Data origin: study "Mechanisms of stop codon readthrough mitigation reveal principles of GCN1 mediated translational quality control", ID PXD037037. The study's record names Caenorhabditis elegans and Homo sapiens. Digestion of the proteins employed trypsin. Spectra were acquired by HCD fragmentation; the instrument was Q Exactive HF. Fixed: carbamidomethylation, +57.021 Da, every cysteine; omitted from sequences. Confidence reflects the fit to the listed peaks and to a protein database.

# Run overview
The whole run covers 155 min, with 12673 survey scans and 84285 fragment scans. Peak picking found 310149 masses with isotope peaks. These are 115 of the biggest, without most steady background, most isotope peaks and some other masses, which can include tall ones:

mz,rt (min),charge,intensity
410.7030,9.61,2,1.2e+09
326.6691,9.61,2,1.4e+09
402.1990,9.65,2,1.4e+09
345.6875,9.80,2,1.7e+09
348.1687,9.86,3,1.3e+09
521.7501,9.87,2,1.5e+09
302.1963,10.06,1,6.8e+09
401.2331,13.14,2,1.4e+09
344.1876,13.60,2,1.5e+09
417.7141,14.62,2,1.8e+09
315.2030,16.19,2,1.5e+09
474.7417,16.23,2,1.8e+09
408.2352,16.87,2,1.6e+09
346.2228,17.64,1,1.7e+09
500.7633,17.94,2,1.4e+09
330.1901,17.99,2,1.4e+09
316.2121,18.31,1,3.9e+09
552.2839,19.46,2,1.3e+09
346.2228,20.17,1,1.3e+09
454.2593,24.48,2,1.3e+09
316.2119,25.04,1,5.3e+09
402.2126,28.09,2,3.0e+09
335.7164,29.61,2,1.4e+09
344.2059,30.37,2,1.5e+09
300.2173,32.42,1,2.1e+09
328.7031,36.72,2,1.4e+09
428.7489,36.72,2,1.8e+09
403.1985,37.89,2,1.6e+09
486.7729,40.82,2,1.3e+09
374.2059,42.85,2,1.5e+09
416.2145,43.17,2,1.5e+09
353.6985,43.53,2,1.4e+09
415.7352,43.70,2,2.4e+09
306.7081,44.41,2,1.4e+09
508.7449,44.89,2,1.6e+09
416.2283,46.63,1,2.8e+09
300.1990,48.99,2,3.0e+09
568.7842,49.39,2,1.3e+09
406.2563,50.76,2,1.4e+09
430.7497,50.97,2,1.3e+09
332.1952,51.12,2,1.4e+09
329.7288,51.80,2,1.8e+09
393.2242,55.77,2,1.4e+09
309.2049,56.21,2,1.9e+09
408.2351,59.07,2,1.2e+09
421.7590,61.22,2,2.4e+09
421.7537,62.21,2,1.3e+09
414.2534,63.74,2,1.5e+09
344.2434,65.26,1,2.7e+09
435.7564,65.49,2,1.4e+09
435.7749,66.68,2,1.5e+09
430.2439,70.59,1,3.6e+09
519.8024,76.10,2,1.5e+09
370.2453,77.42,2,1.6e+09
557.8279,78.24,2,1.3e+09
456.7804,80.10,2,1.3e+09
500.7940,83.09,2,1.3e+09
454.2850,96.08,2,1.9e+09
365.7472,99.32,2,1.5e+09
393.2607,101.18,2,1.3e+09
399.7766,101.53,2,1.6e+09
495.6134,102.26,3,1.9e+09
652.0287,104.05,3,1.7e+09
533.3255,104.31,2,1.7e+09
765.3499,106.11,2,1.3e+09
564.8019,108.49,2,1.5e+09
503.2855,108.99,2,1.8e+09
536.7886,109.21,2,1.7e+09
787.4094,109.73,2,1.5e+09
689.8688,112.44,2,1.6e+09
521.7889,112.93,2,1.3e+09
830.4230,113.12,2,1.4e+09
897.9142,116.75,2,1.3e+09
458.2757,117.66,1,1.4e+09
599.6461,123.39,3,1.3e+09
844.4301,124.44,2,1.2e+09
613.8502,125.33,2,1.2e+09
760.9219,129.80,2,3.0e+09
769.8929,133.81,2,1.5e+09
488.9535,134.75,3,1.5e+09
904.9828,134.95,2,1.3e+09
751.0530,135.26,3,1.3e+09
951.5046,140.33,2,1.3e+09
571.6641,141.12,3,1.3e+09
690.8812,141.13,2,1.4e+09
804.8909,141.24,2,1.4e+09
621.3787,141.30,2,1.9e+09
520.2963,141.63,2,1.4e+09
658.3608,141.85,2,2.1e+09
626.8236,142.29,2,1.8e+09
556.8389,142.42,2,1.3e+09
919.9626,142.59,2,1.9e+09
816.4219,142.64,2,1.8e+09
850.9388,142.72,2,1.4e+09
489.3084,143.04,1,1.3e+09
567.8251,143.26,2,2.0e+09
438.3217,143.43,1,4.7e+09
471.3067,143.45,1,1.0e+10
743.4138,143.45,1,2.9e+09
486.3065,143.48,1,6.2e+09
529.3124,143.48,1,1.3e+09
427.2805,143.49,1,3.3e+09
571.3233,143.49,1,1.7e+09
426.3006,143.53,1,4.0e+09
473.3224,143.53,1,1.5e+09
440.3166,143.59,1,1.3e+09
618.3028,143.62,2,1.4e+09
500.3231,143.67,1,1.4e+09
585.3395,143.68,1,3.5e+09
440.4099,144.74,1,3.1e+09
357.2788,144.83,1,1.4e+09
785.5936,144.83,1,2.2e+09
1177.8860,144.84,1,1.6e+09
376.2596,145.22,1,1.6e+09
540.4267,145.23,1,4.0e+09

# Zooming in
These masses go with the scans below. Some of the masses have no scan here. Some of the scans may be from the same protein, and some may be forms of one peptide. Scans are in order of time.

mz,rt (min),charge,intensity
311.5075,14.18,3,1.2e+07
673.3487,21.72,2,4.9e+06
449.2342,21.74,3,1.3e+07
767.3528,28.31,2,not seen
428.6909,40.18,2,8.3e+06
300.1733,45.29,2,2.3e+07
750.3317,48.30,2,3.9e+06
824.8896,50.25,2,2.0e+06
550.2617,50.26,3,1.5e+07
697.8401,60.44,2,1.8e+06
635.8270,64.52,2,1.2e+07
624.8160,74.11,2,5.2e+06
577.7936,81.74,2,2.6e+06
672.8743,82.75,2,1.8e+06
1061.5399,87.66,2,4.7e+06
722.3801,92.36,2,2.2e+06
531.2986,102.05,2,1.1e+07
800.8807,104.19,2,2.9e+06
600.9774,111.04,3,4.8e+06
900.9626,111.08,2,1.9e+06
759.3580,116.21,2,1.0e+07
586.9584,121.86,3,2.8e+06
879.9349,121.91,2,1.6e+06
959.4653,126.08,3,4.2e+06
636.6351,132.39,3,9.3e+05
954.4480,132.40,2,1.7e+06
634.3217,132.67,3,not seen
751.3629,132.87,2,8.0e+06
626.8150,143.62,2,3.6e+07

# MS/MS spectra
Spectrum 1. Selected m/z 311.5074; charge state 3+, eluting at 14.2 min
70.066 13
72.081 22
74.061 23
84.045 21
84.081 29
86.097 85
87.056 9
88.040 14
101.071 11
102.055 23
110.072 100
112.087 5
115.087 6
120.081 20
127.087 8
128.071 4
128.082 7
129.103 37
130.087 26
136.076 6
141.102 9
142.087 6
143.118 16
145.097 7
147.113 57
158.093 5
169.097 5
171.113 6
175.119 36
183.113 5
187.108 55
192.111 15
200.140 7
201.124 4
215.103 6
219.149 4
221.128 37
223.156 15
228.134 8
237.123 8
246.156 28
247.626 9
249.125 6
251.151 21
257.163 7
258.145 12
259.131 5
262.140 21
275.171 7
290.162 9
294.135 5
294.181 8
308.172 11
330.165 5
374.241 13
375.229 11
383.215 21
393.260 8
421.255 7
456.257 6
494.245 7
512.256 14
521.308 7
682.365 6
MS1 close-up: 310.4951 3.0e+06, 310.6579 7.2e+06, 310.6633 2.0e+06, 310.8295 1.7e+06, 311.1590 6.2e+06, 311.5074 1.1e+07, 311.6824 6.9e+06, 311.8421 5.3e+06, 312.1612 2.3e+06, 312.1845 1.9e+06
Best hit: HLGIEHAR 0.99
From: rRNA biogenesis protein RRP5 (let-716, Q18038)
Fragment annotation: 175.119 y1 +R; 246.156 y2 +A; 383.215 y3 +H; 192.111 y3^2+; 512.256 y4 +E; 682.365 y6 +GI; 251.151 b2 +HL; 308.172 b3 +G; 421.255 b4 +I; 158.093 y1-NH3; 494.245 y4-H2O; 247.626 y4-H2O^2+; 290.162 b3-H2O; 223.156 a2; 393.260 a4; 84.045 imm E-H2O; 86.097 imm L/I; 102.055 imm E; 110.072 imm H; 112.087 imm R-NH3

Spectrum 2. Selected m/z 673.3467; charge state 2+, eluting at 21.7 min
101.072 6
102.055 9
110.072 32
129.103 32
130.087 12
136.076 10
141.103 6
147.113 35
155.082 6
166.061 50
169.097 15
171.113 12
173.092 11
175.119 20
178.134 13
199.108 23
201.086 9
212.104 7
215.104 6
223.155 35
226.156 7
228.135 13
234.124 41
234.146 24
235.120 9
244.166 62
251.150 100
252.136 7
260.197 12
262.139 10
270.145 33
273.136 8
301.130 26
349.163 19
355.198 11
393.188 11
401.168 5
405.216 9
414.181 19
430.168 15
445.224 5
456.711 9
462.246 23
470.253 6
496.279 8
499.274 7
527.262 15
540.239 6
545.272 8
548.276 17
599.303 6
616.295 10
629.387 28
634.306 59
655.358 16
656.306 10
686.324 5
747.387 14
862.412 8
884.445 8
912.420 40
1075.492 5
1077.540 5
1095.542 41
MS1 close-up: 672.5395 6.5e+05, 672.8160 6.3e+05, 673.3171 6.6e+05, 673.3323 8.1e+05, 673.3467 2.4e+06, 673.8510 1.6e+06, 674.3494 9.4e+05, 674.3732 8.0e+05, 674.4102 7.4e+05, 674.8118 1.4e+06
Best hit: LHPNHLPTSDSK 0.99
From: rRNA biogenesis protein RRP5 (let-716, Q18038)
Fragment annotation: 147.113 y1 +K; 234.146 y2 +S; 634.306 y6; 747.387 y7 +L; 884.445 y8 +H; 1095.542 y10 +PN; 548.276 y10^2+; 251.150 b2 +LH; 462.246 b4 +PN; 599.303 b5 +H; 129.103 y1-H2O; 130.087 y1-NH3; 616.295 y6-H2O; 1077.540 y10-H2O; 445.224 b4-NH3; 223.155 a2; 349.163 internal HPN; 401.168 internal PTSD; 110.072 imm H

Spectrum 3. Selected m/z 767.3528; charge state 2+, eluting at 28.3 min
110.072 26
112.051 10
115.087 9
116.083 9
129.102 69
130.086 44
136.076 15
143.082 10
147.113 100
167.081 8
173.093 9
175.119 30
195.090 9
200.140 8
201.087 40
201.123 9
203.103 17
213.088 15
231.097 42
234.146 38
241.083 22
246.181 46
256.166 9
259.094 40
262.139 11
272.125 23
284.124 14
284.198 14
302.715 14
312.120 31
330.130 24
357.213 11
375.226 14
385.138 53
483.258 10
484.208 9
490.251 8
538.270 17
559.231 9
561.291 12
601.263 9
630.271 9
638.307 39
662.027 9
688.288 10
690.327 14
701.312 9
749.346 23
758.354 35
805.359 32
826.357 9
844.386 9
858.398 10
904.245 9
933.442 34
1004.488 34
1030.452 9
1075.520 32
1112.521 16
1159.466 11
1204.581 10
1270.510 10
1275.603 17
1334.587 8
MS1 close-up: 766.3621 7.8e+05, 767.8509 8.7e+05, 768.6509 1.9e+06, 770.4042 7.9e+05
Best hit: EEAEAAKDEADEVK 0.99
From: Tropomyosin isoforms c/e (lev-11, Q27249)
Fragment annotation: 147.113 y1 +K; 246.181 y2 +V; 375.226 y3 +E; 490.251 y4 +D; 561.291 y5 +A; 690.327 y6 +E; 805.359 y7 +D; 933.442 y8 +K; 1004.488 y9 +A; 1075.520 y10 +A; 538.270 y10^2+; 1204.581 y11 +E; 1275.603 y12 +A; 638.307 y12^2+; 259.094 b2 +EE; 330.130 b3 +A; 1159.466 b11; 129.102 y1-H2O; 130.086 y1-NH3; 357.213 y3-H2O; 241.083 b2-H2O; 312.120 b3-H2O; 826.357 b8-H2O; 1270.510 b12-H2O; 231.097 a2; 758.354 precursor-H2O^2+; 115.087 internal AA-CO; 143.082 internal AA; 173.093 internal EA-CO; 200.140 internal AK; 201.087 internal EA; 272.125 internal AEA

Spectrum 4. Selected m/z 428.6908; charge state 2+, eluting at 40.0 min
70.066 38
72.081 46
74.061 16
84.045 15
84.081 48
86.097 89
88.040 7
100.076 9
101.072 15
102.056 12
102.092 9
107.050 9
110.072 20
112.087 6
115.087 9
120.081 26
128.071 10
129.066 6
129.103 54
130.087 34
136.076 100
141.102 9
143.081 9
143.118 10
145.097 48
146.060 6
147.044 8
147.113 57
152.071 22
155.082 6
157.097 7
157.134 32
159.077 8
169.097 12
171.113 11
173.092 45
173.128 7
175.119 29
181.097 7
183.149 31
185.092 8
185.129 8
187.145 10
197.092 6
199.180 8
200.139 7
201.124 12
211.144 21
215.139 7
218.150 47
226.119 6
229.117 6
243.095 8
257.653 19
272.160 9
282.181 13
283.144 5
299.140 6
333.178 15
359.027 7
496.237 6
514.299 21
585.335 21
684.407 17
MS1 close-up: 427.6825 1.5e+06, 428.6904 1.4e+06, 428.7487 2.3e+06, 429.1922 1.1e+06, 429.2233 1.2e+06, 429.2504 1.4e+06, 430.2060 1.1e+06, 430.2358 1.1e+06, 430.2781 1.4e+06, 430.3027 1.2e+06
Best hit: unidentified

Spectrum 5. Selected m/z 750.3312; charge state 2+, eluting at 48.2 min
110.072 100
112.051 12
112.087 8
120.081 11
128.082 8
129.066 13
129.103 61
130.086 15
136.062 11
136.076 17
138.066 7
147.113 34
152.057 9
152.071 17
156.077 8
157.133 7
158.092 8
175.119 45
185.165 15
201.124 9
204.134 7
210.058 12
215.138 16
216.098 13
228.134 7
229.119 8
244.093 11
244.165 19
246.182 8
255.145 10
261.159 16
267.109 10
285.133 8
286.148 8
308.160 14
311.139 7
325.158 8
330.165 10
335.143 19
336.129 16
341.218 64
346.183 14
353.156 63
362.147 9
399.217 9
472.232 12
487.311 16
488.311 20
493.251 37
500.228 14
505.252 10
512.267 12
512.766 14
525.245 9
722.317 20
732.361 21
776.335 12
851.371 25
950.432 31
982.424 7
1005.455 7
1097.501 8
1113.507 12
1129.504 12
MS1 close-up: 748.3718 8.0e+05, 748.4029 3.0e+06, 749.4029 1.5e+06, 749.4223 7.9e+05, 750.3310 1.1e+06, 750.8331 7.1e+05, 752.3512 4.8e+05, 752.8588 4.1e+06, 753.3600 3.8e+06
Best hit: unidentified

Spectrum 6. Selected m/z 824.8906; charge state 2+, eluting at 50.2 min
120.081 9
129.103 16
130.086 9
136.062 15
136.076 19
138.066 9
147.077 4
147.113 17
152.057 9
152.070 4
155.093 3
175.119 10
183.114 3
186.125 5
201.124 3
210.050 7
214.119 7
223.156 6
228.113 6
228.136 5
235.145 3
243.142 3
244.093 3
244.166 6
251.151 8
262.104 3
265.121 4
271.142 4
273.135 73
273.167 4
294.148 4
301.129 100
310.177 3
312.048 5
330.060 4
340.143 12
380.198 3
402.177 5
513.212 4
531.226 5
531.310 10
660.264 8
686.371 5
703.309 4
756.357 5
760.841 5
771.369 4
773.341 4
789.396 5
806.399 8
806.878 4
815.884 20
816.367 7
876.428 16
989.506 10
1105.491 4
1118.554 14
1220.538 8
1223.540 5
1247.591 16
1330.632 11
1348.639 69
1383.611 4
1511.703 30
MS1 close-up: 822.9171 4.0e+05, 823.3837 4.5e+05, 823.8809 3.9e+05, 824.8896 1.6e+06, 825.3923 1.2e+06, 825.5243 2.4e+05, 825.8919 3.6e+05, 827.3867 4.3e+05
Best hit: HYTEEISEEMRPK 0.99
From: 39S ribosomal protein L30, mitochondrial (mrpl-30, Q9UA63)
Fragment annotation: 147.113 y1 +K; 244.166 y2 +P; 531.310 y4 +MR; 789.396 y6 +EE; 876.428 y7 +S; 989.506 y8 +I; 1118.554 y9 +E; 1247.591 y10 +E; 1348.639 y11 +T; 1511.703 y12 +Y; 756.357 y12^2+; 301.129 b2 +HY; 402.177 b3 +T; 531.226 b4 +E; 660.264 b5 +E; 773.341 b6 +I; 703.309 b11^2+; 129.103 y1-H2O; 130.086 y1-NH3; 771.369 y6-H2O; 1330.632 y11-H2O; 513.212 b4-H2O; 273.135 a2; 815.884 precursor-H2O^2+; 816.367 precursor-NH3^2+; 183.114 internal IS-H2O; 201.124 internal IS; 265.121 internal YT; 136.076 imm Y

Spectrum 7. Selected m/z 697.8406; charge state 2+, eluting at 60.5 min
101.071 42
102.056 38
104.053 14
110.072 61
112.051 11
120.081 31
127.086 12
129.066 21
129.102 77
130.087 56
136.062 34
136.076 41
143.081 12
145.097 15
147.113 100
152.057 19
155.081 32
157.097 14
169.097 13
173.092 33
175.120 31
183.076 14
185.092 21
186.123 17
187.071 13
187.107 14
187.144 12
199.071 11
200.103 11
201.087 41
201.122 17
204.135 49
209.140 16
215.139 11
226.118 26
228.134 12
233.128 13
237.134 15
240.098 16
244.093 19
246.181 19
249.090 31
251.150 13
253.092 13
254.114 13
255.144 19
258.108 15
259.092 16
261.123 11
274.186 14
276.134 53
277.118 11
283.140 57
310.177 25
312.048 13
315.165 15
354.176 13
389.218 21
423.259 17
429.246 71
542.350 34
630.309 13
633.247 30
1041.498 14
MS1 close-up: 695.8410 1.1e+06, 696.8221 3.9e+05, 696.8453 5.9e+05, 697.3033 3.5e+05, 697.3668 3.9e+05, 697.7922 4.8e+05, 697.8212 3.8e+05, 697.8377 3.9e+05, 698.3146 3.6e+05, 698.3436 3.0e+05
Best hit: PGQASTYNFPGAGK 0.80
From: BRCT domain-containing protein (CELE_Y37E11B.10, H2KY66), if the peptide is right
Fragment annotation: 147.113 y1 +K; 204.135 y2 +G; 429.246 y5 +PGA; 1041.498 y10; 155.081 b2 +PG; 283.140 b3 +Q; 354.176 b4 +A; 129.102 y1-H2O; 130.087 y1-NH3; 186.123 y2-H2O; 187.107 y2-NH3; 315.165 y4-NH3; 127.086 a2; 255.144 a3; 226.118 internal PGA; 101.071 imm Q; 120.081 imm F; 136.076 imm Y

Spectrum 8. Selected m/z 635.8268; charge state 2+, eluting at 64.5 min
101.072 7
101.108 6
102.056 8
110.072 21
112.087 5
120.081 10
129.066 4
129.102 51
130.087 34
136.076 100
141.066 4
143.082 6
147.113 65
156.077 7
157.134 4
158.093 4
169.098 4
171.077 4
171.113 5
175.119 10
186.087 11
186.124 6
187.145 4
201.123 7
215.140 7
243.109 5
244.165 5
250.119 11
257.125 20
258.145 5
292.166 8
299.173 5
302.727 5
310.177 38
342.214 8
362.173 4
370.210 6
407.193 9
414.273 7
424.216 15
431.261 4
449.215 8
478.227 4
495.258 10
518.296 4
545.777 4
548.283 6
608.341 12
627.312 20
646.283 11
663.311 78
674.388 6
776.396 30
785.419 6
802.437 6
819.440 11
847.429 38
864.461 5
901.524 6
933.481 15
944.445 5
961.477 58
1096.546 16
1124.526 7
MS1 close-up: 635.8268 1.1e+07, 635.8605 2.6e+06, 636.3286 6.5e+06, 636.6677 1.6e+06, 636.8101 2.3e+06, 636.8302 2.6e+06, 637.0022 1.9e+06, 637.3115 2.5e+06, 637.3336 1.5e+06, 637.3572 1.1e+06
Best hit: RYEVDIANYK 0.99
From: HMG box domain-containing protein (hmg-1.1, G5EFV4)
Fragment annotation: 147.113 y1 +K; 310.177 y2 +Y; 424.216 y3 +N; 495.258 y4 +A; 608.341 y5 +I; 449.215 b3 +RYE; 548.283 b4 +V; 663.311 b5 +D; 776.396 b6 +I; 847.429 b7 +A; 961.477 b8 +N; 129.102 y1-H2O; 130.087 y1-NH3; 292.166 y2-H2O; 407.193 y3-NH3; 478.227 y4-NH3; 646.283 b5-NH3; 944.445 b8-NH3; 819.440 a7; 933.481 a8; 627.312 precursor-NH3^2+; 158.093 internal AN-CO; 186.087 internal AN; 299.173 internal IAN; 101.108 imm K; 102.056 imm E; 112.087 imm R-NH3; 136.076 imm Y

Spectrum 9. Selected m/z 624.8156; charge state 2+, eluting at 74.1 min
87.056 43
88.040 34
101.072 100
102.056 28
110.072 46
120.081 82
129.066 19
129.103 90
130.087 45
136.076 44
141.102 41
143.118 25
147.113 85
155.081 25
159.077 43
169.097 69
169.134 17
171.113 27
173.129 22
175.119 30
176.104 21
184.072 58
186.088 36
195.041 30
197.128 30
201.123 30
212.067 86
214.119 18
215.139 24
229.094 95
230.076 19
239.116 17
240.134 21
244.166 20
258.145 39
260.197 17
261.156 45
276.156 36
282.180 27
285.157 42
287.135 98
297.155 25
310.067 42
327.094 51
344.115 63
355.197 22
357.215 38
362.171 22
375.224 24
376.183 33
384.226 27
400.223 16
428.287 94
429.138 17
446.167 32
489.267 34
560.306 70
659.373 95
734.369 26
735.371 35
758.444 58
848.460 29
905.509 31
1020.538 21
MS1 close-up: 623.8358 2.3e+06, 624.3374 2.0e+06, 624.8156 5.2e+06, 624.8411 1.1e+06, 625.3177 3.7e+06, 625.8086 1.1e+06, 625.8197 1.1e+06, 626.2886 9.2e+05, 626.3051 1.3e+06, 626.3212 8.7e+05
Best hit: NNDFVVANVEK 0.99
From: rRNA biogenesis protein RRP5 (let-716, Q18038)
Fragment annotation: 147.113 y1 +K; 276.156 y2 +E; 375.224 y3 +V; 489.267 y4 +N; 560.306 y5 +A; 659.373 y6 +V; 758.444 y7 +V; 905.509 y8 +F; 1020.538 y9 +D; 229.094 b2 +NN; 129.103 y1-H2O; 130.087 y1-NH3; 258.145 y2-H2O; 357.215 y3-H2O; 212.067 b2-NH3; 327.094 b3-NH3; 87.056 a1; 285.157 internal VAN; 362.171 internal DFV; 384.226 internal VVAN; 88.040 imm D; 102.056 imm E; 120.081 imm F

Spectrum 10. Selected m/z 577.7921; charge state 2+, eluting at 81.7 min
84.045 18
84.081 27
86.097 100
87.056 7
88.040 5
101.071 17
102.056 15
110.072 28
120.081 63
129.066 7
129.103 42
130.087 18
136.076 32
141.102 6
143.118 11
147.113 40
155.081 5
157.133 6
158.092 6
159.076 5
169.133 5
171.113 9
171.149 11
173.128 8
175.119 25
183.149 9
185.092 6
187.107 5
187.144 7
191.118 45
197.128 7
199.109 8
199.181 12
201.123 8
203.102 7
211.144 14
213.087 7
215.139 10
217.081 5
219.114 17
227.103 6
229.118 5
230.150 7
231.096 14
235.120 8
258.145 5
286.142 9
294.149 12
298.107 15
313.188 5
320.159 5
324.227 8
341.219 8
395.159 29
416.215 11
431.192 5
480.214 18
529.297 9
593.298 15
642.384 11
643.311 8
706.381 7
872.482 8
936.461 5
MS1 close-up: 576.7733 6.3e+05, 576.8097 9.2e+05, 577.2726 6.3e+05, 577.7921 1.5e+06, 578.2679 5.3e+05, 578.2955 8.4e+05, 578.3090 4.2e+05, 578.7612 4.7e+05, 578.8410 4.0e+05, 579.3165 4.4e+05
Best hit: AFTEIIGEM(+15.99)K 0.99
From: Small ribosomal subunit protein mS39 (let-630, Q9N584)
Fragment annotation: 147.113 y1 +K; 294.149 y2 +M(+15.99); 480.214 y4 +GE; 593.298 y5 +I; 706.381 y6 +I; 936.461 y8 +TE; 219.114 b2 +AF; 320.159 b3 +T; 129.103 y1-H2O; 130.087 y1-NH3; 230.150 y2-CH4SO; 416.215 y4-CH4SO; 529.297 y5-CH4SO; 642.384 y6-CH4SO; 431.192 b4-H2O; 191.118 a2; 84.045 imm E-H2O; 84.081 imm K-NH3; 86.097 imm L/I; 102.056 imm E; 120.081 imm F

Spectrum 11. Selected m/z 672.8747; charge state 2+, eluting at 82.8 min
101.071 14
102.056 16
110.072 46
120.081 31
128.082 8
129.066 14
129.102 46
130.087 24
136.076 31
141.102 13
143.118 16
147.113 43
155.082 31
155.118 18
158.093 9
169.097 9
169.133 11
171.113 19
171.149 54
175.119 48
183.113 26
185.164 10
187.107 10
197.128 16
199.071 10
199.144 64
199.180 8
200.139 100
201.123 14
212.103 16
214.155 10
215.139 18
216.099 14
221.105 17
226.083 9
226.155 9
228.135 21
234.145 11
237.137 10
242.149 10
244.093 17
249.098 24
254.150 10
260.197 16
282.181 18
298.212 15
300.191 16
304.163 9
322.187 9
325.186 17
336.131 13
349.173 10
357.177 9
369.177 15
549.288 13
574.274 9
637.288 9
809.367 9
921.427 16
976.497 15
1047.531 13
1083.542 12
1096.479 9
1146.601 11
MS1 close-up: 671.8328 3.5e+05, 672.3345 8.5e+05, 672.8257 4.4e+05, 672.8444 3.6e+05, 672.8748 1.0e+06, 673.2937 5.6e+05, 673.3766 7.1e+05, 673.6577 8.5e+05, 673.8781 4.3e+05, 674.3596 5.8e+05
Best hit: VVVAGQEITVDSK 0.99
From: BRCT domain-containing protein (CELE_Y37E11B.10, H2KY66)
Fragment annotation: 147.113 y1 +K; 234.145 y2 +S; 349.173 y3 +D; 549.288 y5 +TV; 976.497 y9; 1047.531 y10 +A; 1146.601 y11 +V; 199.144 b2 +VV; 298.212 b3 +V; 129.102 y1-H2O; 130.087 y1-NH3; 171.149 a2; 228.135 internal VAG; 101.071 imm Q; 102.056 imm E

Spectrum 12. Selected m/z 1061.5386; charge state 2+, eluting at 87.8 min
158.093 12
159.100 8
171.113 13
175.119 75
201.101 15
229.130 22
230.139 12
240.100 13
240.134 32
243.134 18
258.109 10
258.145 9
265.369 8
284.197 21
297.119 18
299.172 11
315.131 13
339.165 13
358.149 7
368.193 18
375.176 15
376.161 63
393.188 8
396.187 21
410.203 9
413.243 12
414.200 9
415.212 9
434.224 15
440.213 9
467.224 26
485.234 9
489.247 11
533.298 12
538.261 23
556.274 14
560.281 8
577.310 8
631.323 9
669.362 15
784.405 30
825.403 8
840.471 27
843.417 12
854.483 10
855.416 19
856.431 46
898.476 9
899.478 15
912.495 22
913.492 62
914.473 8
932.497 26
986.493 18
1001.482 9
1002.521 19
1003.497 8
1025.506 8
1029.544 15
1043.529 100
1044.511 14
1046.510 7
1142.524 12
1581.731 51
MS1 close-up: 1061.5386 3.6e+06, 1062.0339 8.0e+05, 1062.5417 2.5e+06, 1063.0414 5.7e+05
Best hit: GLLEKPDQVSTEYEVGTEK 0.90
From: rRNA biogenesis protein RRP5 (let-716, Q18038)
Fragment annotation: 434.224 y4; 533.298 y5 +V; 825.403 y7 +YE; 1142.524 y10 +STE; 1581.731 y14; 855.416 y15^2+ +K; 171.113 b2 +GL; 284.197 b3 +L; 413.243 b4 +E; 258.145 y2-H2O

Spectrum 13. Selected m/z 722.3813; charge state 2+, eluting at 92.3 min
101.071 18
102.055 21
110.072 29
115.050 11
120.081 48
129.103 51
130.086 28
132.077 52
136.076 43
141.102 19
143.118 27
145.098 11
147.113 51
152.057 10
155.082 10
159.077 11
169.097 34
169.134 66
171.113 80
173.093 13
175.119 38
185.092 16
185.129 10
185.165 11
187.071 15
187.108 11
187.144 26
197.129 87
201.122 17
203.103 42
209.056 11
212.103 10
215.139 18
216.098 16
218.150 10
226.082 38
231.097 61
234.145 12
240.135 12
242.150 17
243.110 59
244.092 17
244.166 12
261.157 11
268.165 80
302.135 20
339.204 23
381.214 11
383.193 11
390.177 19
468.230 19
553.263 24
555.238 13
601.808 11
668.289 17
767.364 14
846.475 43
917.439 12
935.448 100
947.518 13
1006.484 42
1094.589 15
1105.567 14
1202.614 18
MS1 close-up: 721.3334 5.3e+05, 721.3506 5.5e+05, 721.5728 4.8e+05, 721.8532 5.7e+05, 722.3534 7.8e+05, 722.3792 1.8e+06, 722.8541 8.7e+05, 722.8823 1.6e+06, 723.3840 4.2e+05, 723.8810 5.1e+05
Best hit: VAAPVAPAVDGDFSK 0.99
From: BRCT domain-containing protein (CELE_Y37E11B.10, H2KY66)
Fragment annotation: 147.113 y1 +K; 234.145 y2 +S; 381.214 y3 +F; 553.263 y5 +GD; 668.289 y6 +D; 767.364 y7 +V; 935.448 y9 +PA; 468.230 y9^2+; 1006.484 y10 +A; 1202.614 y12 +PV; 601.808 y12^2+; 171.113 b2 +VA; 242.150 b3 +A; 339.204 b4 +P; 129.103 y1-H2O; 130.086 y1-NH3; 917.439 y9-H2O; 143.118 a2; 240.135 internal AAP; 268.165 internal APV; 383.193 internal PAVD; 555.238 internal PAVDGD; 120.081 imm F

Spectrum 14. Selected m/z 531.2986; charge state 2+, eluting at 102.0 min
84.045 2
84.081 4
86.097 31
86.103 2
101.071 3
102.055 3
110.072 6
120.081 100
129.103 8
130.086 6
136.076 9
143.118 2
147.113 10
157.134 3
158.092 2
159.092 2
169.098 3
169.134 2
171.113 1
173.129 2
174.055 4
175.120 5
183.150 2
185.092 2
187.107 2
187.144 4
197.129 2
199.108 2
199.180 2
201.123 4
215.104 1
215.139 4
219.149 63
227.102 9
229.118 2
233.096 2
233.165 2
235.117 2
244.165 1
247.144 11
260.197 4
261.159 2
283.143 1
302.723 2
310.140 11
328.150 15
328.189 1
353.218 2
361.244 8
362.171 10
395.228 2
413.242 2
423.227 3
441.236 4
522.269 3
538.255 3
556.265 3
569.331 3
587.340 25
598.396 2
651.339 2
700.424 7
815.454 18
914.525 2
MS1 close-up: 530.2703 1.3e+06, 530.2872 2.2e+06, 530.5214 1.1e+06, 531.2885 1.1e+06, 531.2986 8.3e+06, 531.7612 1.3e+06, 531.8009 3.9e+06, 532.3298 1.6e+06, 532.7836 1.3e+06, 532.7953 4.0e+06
Best hit: FVDLPETIK 0.99
From: Alpha,alpha-trehalose-phosphate synthase [UDP-forming] 2 (tps-2, O45380)
Fragment annotation: 147.113 y1 +K; 260.197 y2 +I; 361.244 y3 +T; 587.340 y5 +PE; 700.424 y6 +L; 815.454 y7 +D; 914.525 y8 +V; 247.144 b2 +FV; 362.171 b3 +D; 129.103 y1-H2O; 130.086 y1-NH3; 569.331 y5-H2O; 219.149 a2; 187.107 internal VD-CO; 187.144 internal TI-CO; 197.129 internal TI-H2O; 199.108 internal PE-CO; 201.123 internal DL-CO; 215.104 internal VD; 215.139 internal TI; 227.102 internal PE; 229.118 internal DL; 310.140 internal PET-H2O; 328.150 internal PET; 328.189 internal VDL; 441.236 internal LPET; 84.045 imm E-H2O; 84.081 imm K-NH3; 86.097 imm L/I; 102.055 imm E; 120.081 imm F

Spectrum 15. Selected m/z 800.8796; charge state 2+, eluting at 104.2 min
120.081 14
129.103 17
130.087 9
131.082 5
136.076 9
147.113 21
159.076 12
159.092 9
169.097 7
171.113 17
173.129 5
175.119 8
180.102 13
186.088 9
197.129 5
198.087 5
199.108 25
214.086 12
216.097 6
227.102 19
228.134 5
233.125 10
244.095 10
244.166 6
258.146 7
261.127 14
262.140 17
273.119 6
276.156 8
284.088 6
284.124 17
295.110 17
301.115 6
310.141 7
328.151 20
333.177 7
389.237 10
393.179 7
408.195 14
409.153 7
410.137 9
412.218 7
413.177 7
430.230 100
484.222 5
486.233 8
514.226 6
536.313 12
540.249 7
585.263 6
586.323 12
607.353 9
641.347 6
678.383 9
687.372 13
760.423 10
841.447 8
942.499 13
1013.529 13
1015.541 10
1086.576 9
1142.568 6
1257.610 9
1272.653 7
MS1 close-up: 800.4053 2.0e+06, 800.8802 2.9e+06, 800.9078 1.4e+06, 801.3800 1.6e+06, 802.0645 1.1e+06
Best hit: ASGQDEATYAAFLEK 0.99
From: DeHydrogenases, Short chain (CELE_Y47G6A.21, Q9BL81)
Fragment annotation: 147.113 y1 +K; 276.156 y2 +E; 389.237 y3 +L; 536.313 y4 +F; 607.353 y5 +A; 678.383 y6 +A; 841.447 y7 +Y; 942.499 y8 +T; 1013.529 y9 +A; 1142.568 y10 +E; 1257.610 y11 +D; 159.076 b2 +AS; 216.097 b3 +G; 129.103 y1-H2O; 130.087 y1-NH3; 258.146 y2-H2O; 412.218 y7-H2O^2+; 198.087 b3-H2O; 131.082 a2; 273.119 internal SGQ; 301.115 internal GQD; 120.081 imm F; 136.076 imm Y

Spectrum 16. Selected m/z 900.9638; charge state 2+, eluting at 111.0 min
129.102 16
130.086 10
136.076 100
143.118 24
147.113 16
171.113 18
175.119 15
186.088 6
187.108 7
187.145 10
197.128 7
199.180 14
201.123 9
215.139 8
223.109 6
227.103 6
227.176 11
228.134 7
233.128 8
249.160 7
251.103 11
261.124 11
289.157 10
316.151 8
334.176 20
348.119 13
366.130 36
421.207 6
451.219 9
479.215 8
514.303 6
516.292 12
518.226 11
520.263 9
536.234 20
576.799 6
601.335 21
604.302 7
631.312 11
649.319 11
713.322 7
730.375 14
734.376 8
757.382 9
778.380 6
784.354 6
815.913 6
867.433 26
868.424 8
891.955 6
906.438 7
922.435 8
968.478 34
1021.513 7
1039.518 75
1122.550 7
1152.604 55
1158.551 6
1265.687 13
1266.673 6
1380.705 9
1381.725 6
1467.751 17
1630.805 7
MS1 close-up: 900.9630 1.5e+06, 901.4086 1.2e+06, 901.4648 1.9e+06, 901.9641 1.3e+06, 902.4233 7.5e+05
Best hit: GIYSDIIATHESRPEI 0.99
From: CHK kinase-like domain-containing protein (CELE_F49C12.7, Q20584)
Fragment annotation: 514.303 y4; 601.335 y5 +S; 730.375 y6 +E; 867.433 y7 +H; 968.478 y8 +T; 1039.518 y9 +A; 520.263 y9^2+; 1152.604 y10 +I; 576.799 y10^2+; 1265.687 y11 +I; 1380.705 y12 +D; 1467.751 y13 +S; 734.376 y13^2+; 1630.805 y14 +Y; 815.913 y14^2+; 171.113 b2 +GI; 334.176 b3 +Y; 421.207 b4 +S; 536.234 b5 +D; 649.319 b6 +I; 1021.513 y9-H2O; 518.226 b5-H2O; 631.312 b6-H2O; 143.118 a2; 891.955 precursor-H2O^2+; 199.180 internal II-CO; 223.109 internal YS-CO; 227.103 internal PE; 227.176 internal II; 251.103 internal YS; 316.151 internal SDI; 348.119 internal YSD-H2O; 366.130 internal YSD; 479.215 internal IYSD; 136.076 imm Y

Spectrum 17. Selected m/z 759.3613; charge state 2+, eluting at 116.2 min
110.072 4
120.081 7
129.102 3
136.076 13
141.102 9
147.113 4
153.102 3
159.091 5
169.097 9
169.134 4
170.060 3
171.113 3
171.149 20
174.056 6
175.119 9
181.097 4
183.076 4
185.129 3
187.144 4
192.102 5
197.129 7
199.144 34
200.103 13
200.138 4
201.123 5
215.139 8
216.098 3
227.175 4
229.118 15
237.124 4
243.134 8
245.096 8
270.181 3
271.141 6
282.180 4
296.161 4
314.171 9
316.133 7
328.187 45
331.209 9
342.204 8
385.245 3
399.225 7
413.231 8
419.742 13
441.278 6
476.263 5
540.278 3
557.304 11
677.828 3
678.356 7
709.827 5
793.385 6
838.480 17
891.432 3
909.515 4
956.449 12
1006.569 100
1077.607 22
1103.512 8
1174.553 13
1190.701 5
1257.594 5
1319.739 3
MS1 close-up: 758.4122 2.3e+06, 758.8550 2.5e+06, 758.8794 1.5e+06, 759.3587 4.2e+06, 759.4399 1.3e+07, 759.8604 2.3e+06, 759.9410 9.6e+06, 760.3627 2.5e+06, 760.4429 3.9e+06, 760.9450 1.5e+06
Best hit: VPM(+15.99)AFYDTTPFGR 0.99
From: Multidrug resistance-associated protein 1 (mrp-4, G5EFP3)
Fragment annotation: 175.119 y1 +R; 476.263 y4 +PFG; 678.356 y6 +TT; 793.385 y7 +D; 956.449 y8 +Y; 1103.512 y9 +F; 1174.553 y10 +A; 709.827 y12^2+ +PM(+15.99); 197.129 b2 +VP; 1257.594 y11-CH4SO; 677.828 y12-CH4SO^2+; 169.134 a2; 120.081 imm F; 136.076 imm Y
Likely interfering peptide: VVEIAPAPALPEGVR, 2+, precursor 759.44. Ions: 199.144 b2; 328.187 b3; 331.209 y3; 557.304 y5; 838.480 y8; 909.515 y9; 1006.569 y10; 1077.607 y11; 1319.739 y13

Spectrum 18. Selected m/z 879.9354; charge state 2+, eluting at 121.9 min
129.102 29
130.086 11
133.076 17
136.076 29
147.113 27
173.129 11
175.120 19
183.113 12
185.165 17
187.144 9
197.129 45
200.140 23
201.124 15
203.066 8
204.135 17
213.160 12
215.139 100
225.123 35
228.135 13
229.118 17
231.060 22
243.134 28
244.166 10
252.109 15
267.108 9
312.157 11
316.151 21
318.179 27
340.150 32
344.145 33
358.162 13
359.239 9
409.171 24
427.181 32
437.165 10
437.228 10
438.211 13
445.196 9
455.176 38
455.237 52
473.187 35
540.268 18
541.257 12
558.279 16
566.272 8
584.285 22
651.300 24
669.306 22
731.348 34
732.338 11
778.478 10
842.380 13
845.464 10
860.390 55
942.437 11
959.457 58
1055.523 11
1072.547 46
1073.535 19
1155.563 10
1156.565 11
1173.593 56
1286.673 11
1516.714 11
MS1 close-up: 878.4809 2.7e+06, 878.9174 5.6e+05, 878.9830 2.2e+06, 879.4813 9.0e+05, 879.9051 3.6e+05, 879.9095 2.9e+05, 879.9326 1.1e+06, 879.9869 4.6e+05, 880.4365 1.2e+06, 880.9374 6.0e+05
Best hit: ELDDLTLVEFEHNGK 0.99
From: rRNA biogenesis protein RRP5 (let-716, Q18038)
Fragment annotation: 147.113 y1 +K; 204.135 y2 +G; 318.179 y3 +N; 455.237 y4 +H; 584.285 y5 +E; 731.348 y6 +F; 860.390 y7 +E; 959.457 y8 +V; 1072.547 y9 +L; 1173.593 y10 +T; 1286.673 y11 +L; 1516.714 y13 +DD; 243.134 b2 +EL; 358.162 b3 +D; 473.187 b4 +D; 129.102 y1-H2O; 130.086 y1-NH3; 437.228 y4-H2O; 438.211 y4-NH3; 566.272 y5-H2O; 842.380 y7-H2O; 942.437 y8-NH3; 1055.523 y9-NH3; 1156.565 y10-NH3; 225.123 b2-H2O; 340.150 b3-H2O; 455.176 b4-H2O; 669.306 b6-H2O; 215.139 a2; 445.196 a4; 185.165 internal LV-CO; 201.124 internal LD-CO; 203.066 internal DD-CO; 213.160 internal LV; 229.118 internal LD; 231.060 internal DD; 252.109 internal HN; 267.108 internal EH; 344.145 internal LDD

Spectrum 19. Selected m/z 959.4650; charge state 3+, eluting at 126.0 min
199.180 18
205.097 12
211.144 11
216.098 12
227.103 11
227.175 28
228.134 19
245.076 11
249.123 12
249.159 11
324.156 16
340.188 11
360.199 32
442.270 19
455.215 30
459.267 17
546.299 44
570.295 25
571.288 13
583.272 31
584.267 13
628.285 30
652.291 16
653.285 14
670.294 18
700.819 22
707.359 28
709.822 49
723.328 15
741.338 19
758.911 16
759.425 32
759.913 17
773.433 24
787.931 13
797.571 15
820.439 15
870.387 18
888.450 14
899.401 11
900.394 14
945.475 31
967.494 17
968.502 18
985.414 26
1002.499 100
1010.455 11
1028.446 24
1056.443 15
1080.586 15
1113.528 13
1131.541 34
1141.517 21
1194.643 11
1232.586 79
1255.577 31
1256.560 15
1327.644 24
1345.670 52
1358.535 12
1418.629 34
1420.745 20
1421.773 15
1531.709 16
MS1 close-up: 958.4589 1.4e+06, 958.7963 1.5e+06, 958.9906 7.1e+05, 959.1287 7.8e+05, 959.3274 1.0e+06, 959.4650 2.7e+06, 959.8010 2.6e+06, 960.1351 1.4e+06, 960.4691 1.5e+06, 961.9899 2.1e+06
Best hit: EFATAHNEQLNYIITEGGDNISVGQR 0.99
From: Multidrug resistance-associated protein 1 (mrp-4, G5EFP3)
Fragment annotation: 360.199 y3 +GQR; 459.267 y4 +V; 546.299 y5 +S; 773.433 y7 +NI; 888.450 y8 +D; 945.475 y9 +G; 1002.499 y10 +G; 1131.541 y11 +E; 1232.586 y12 +T; 1345.670 y13 +I; 900.394 b8; 1028.446 b9 +Q; 1141.517 b10 +L; 1255.577 b11 +N; 628.285 b11^2+; 1418.629 b12 +Y; 709.822 b12^2+; 1531.709 b13 +I; 1113.528 y11-H2O; 1327.644 y13-H2O; 700.819 b12-H2O^2+; 249.123 a2; 199.180 internal II-CO; 227.175 internal II; 228.134 internal LN

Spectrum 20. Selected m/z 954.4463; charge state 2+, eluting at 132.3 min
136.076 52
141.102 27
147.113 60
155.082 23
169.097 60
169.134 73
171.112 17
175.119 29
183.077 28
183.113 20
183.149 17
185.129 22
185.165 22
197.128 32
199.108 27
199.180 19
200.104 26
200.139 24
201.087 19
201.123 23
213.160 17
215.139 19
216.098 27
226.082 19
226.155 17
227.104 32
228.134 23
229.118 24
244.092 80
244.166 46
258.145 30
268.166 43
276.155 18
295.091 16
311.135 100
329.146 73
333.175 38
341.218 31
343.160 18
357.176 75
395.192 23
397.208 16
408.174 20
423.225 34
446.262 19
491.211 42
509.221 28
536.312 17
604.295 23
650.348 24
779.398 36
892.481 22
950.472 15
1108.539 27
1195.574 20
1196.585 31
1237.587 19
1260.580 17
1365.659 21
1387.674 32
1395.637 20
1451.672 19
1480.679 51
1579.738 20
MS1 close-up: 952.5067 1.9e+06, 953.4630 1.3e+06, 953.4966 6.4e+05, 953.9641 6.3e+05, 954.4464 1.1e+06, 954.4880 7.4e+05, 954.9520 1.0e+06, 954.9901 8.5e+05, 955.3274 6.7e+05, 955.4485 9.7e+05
Best hit: EAQVDQEDTLENLFEK 0.99
From: Uncharacterized protein (B0261.8, Q7Z116)
Fragment annotation: 147.113 y1 +K; 276.155 y2 +E; 423.225 y3 +F; 536.312 y4 +L; 650.348 y5 +N; 779.398 y6 +E; 892.481 y7 +L; 1108.539 y9 +DT; 1237.587 y10 +E; 1365.659 y11 +Q; 1480.679 y12 +D; 1579.738 y13 +V; 201.087 b2 +EA; 329.146 b3 +Q; 258.145 y2-H2O; 183.077 b2-H2O; 311.135 b3-H2O; 343.160 internal QVD; 357.176 internal LEN

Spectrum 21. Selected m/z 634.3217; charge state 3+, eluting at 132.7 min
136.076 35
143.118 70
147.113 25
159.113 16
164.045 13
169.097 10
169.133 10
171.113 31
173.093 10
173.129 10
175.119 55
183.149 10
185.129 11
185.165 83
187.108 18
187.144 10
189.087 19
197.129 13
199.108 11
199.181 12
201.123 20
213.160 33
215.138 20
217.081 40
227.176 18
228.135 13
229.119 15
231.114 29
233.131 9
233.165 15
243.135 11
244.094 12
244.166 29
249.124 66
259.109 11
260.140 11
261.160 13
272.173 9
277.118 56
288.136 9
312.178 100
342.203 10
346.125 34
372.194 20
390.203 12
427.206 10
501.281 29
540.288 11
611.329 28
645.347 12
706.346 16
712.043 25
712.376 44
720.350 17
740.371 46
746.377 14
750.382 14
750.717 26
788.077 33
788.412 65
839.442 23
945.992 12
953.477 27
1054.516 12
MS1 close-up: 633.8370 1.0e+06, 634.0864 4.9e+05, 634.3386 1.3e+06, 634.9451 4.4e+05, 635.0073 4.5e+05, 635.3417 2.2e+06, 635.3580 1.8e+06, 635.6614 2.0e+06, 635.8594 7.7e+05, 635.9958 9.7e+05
Best hit: EFLVSEELNVEAIDHR picked at isotope +1 0.99
From: Multidrug resistance-associated protein 1 (mrp-4, G5EFP3)
Fragment annotation: 175.119 y1 +R; 312.178 y2 +H; 427.206 y3 +D; 540.288 y4 +I; 611.329 y5 +A; 740.371 y6 +E; 839.442 y7 +V; 953.477 y8 +N; 706.346 y12^2+; 277.118 b2 +EF; 390.203 b3 +L; 259.109 b2-H2O; 372.194 b3-H2O; 249.124 a2; 346.125 internal SEE

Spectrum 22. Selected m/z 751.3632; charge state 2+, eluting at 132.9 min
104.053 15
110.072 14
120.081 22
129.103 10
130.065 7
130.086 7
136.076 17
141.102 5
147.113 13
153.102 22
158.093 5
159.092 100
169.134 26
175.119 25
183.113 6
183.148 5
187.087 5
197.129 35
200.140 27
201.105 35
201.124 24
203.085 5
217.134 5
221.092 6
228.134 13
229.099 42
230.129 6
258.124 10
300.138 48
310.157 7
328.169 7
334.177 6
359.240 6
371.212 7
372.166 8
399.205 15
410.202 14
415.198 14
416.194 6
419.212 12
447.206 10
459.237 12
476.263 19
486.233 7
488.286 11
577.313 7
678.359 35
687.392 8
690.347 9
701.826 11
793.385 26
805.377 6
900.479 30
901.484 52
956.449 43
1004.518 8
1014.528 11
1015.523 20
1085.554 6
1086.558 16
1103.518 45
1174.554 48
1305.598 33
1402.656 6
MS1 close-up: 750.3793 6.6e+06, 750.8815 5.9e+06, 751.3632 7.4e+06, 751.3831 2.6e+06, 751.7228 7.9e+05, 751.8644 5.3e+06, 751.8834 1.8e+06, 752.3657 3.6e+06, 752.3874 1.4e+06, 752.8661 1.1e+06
Against scan 17, this peptide measures about 16.00 Da lighter. The peaks in common include scan 17's b2, y1, y4, y6, y7, y8, y9 and y10. Shifted by that mass, divided by the ion's charge: scan 17's y12^2+ to 701.826.
Best hit: VPMAFYDTTPFGR 0.99
From: Multidrug resistance-associated protein 1 (mrp-4, G5EFP3)
Fragment annotation: 175.119 y1 +R; 476.263 y4 +PFG; 577.313 y5 +T; 678.359 y6 +T; 793.385 y7 +D; 956.449 y8 +Y; 1103.518 y9 +F; 1174.554 y10 +A; 1305.598 y11 +M; 1402.656 y12 +P; 701.826 y12^2+; 197.129 b2 +VP; 328.169 b3 +M; 399.205 b4 +A; 158.093 y1-NH3; 459.237 y4-NH3; 310.157 b3-H2O; 169.134 a2; 371.212 a4; 201.105 internal PM-CO; 203.085 internal MA; 229.099 internal PM; 300.138 internal PMA; 447.206 internal PMAF; 104.053 imm M; 120.081 imm F; 136.076 imm Y

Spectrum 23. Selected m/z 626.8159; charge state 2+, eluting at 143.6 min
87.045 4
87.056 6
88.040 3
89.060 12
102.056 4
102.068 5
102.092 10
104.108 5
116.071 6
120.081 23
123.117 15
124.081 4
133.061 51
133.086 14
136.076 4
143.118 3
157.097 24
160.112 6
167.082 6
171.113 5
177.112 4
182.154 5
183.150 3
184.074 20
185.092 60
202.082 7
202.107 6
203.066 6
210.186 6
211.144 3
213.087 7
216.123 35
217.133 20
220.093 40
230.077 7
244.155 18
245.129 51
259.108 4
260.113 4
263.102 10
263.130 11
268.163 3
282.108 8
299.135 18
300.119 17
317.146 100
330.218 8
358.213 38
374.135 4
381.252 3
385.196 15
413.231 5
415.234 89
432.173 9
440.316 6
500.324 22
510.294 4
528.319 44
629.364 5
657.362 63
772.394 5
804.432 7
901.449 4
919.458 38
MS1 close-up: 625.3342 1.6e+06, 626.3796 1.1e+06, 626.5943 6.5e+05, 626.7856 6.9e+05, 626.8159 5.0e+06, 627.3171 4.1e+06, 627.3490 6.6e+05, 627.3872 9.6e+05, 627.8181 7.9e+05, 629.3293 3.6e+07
Best hit: unidentified

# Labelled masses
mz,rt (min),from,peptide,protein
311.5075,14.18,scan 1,HLGIEHAR,let-716
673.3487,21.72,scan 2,LHPNHLPTSDSK,let-716
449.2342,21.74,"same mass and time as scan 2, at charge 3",LHPNHLPTSDSK,let-716
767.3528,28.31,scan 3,EEAEAAKDEADEVK,lev-11
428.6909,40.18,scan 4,unknown,-
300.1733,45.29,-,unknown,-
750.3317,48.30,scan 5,unknown,-
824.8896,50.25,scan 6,HYTEEISEEMRPK,mrpl-30
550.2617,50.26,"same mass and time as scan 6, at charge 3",HYTEEISEEMRPK,mrpl-30
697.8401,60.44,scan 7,PGQASTYNFPGAGK (uncertain),"BRCT domain-containing protein (H2KY66), if the peptide is right"
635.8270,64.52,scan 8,RYEVDIANYK,hmg-1.1
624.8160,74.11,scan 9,NNDFVVANVEK,let-716
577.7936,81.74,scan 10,AFTEIIGEM(+15.99)K,let-630
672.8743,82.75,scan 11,VVVAGQEITVDSK,BRCT domain-containing protein (H2KY66)
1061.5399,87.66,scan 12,GLLEKPDQVSTEYEVGTEK,let-716
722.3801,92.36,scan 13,VAAPVAPAVDGDFSK,BRCT domain-containing protein (H2KY66)
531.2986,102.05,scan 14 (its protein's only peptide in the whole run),FVDLPETIK,tps-2 (rests on one peptide)
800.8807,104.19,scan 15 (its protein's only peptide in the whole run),ASGQDEATYAAFLEK,"DeHydrogenases, Short chain (Q9BL81) (rests on one peptide)"
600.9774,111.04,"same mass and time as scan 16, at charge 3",GIYSDIIATHESRPEI,CHK kinase-like domain-containing protein (Q20584)
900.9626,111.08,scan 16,GIYSDIIATHESRPEI,CHK kinase-like domain-containing protein (Q20584)
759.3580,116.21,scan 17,VPM(+15.99)AFYDTTPFGR,mrp-4
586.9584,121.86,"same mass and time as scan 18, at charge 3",ELDDLTLVEFEHNGK,let-716
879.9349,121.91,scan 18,ELDDLTLVEFEHNGK,let-716
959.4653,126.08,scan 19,EFATAHNEQLNYIITEGGDNISVGQR,mrp-4
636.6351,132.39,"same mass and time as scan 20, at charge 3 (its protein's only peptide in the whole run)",EAQVDQEDTLENLFEK,Uncharacterized protein (Q7Z116) (rests on one peptide)
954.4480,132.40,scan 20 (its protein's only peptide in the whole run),EAQVDQEDTLENLFEK,Uncharacterized protein (Q7Z116) (rests on one peptide)
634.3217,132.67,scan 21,EFLVSEELNVEAIDHR picked at isotope +1,mrp-4
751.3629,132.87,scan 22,VPMAFYDTTPFGR,mrp-4
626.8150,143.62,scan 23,unknown,-

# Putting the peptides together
- Scans 1, 2, 9, 12 and 18: 5 peptides of rRNA biogenesis protein RRP5 (let-716, Q18038). These scans cover residues 375-393, 562-572, 829-843, 918-929 and 1677-1684 of its 1743 residues.
- Scans 11 and 13: 2 peptides of BRCT domain-containing protein (CELE_Y37E11B.10, H2KY66). These scans cover residues 295-309 and 503-515 of its 525 residues. Scan 7 may belong here too.
- Scans 17, 19, 21 and 22: 3 peptides of Multidrug resistance-associated protein 1 (mrp-4, G5EFP3). These scans cover residues 635-650, 1099-1111 and 1451-1476 of its 1573 residues.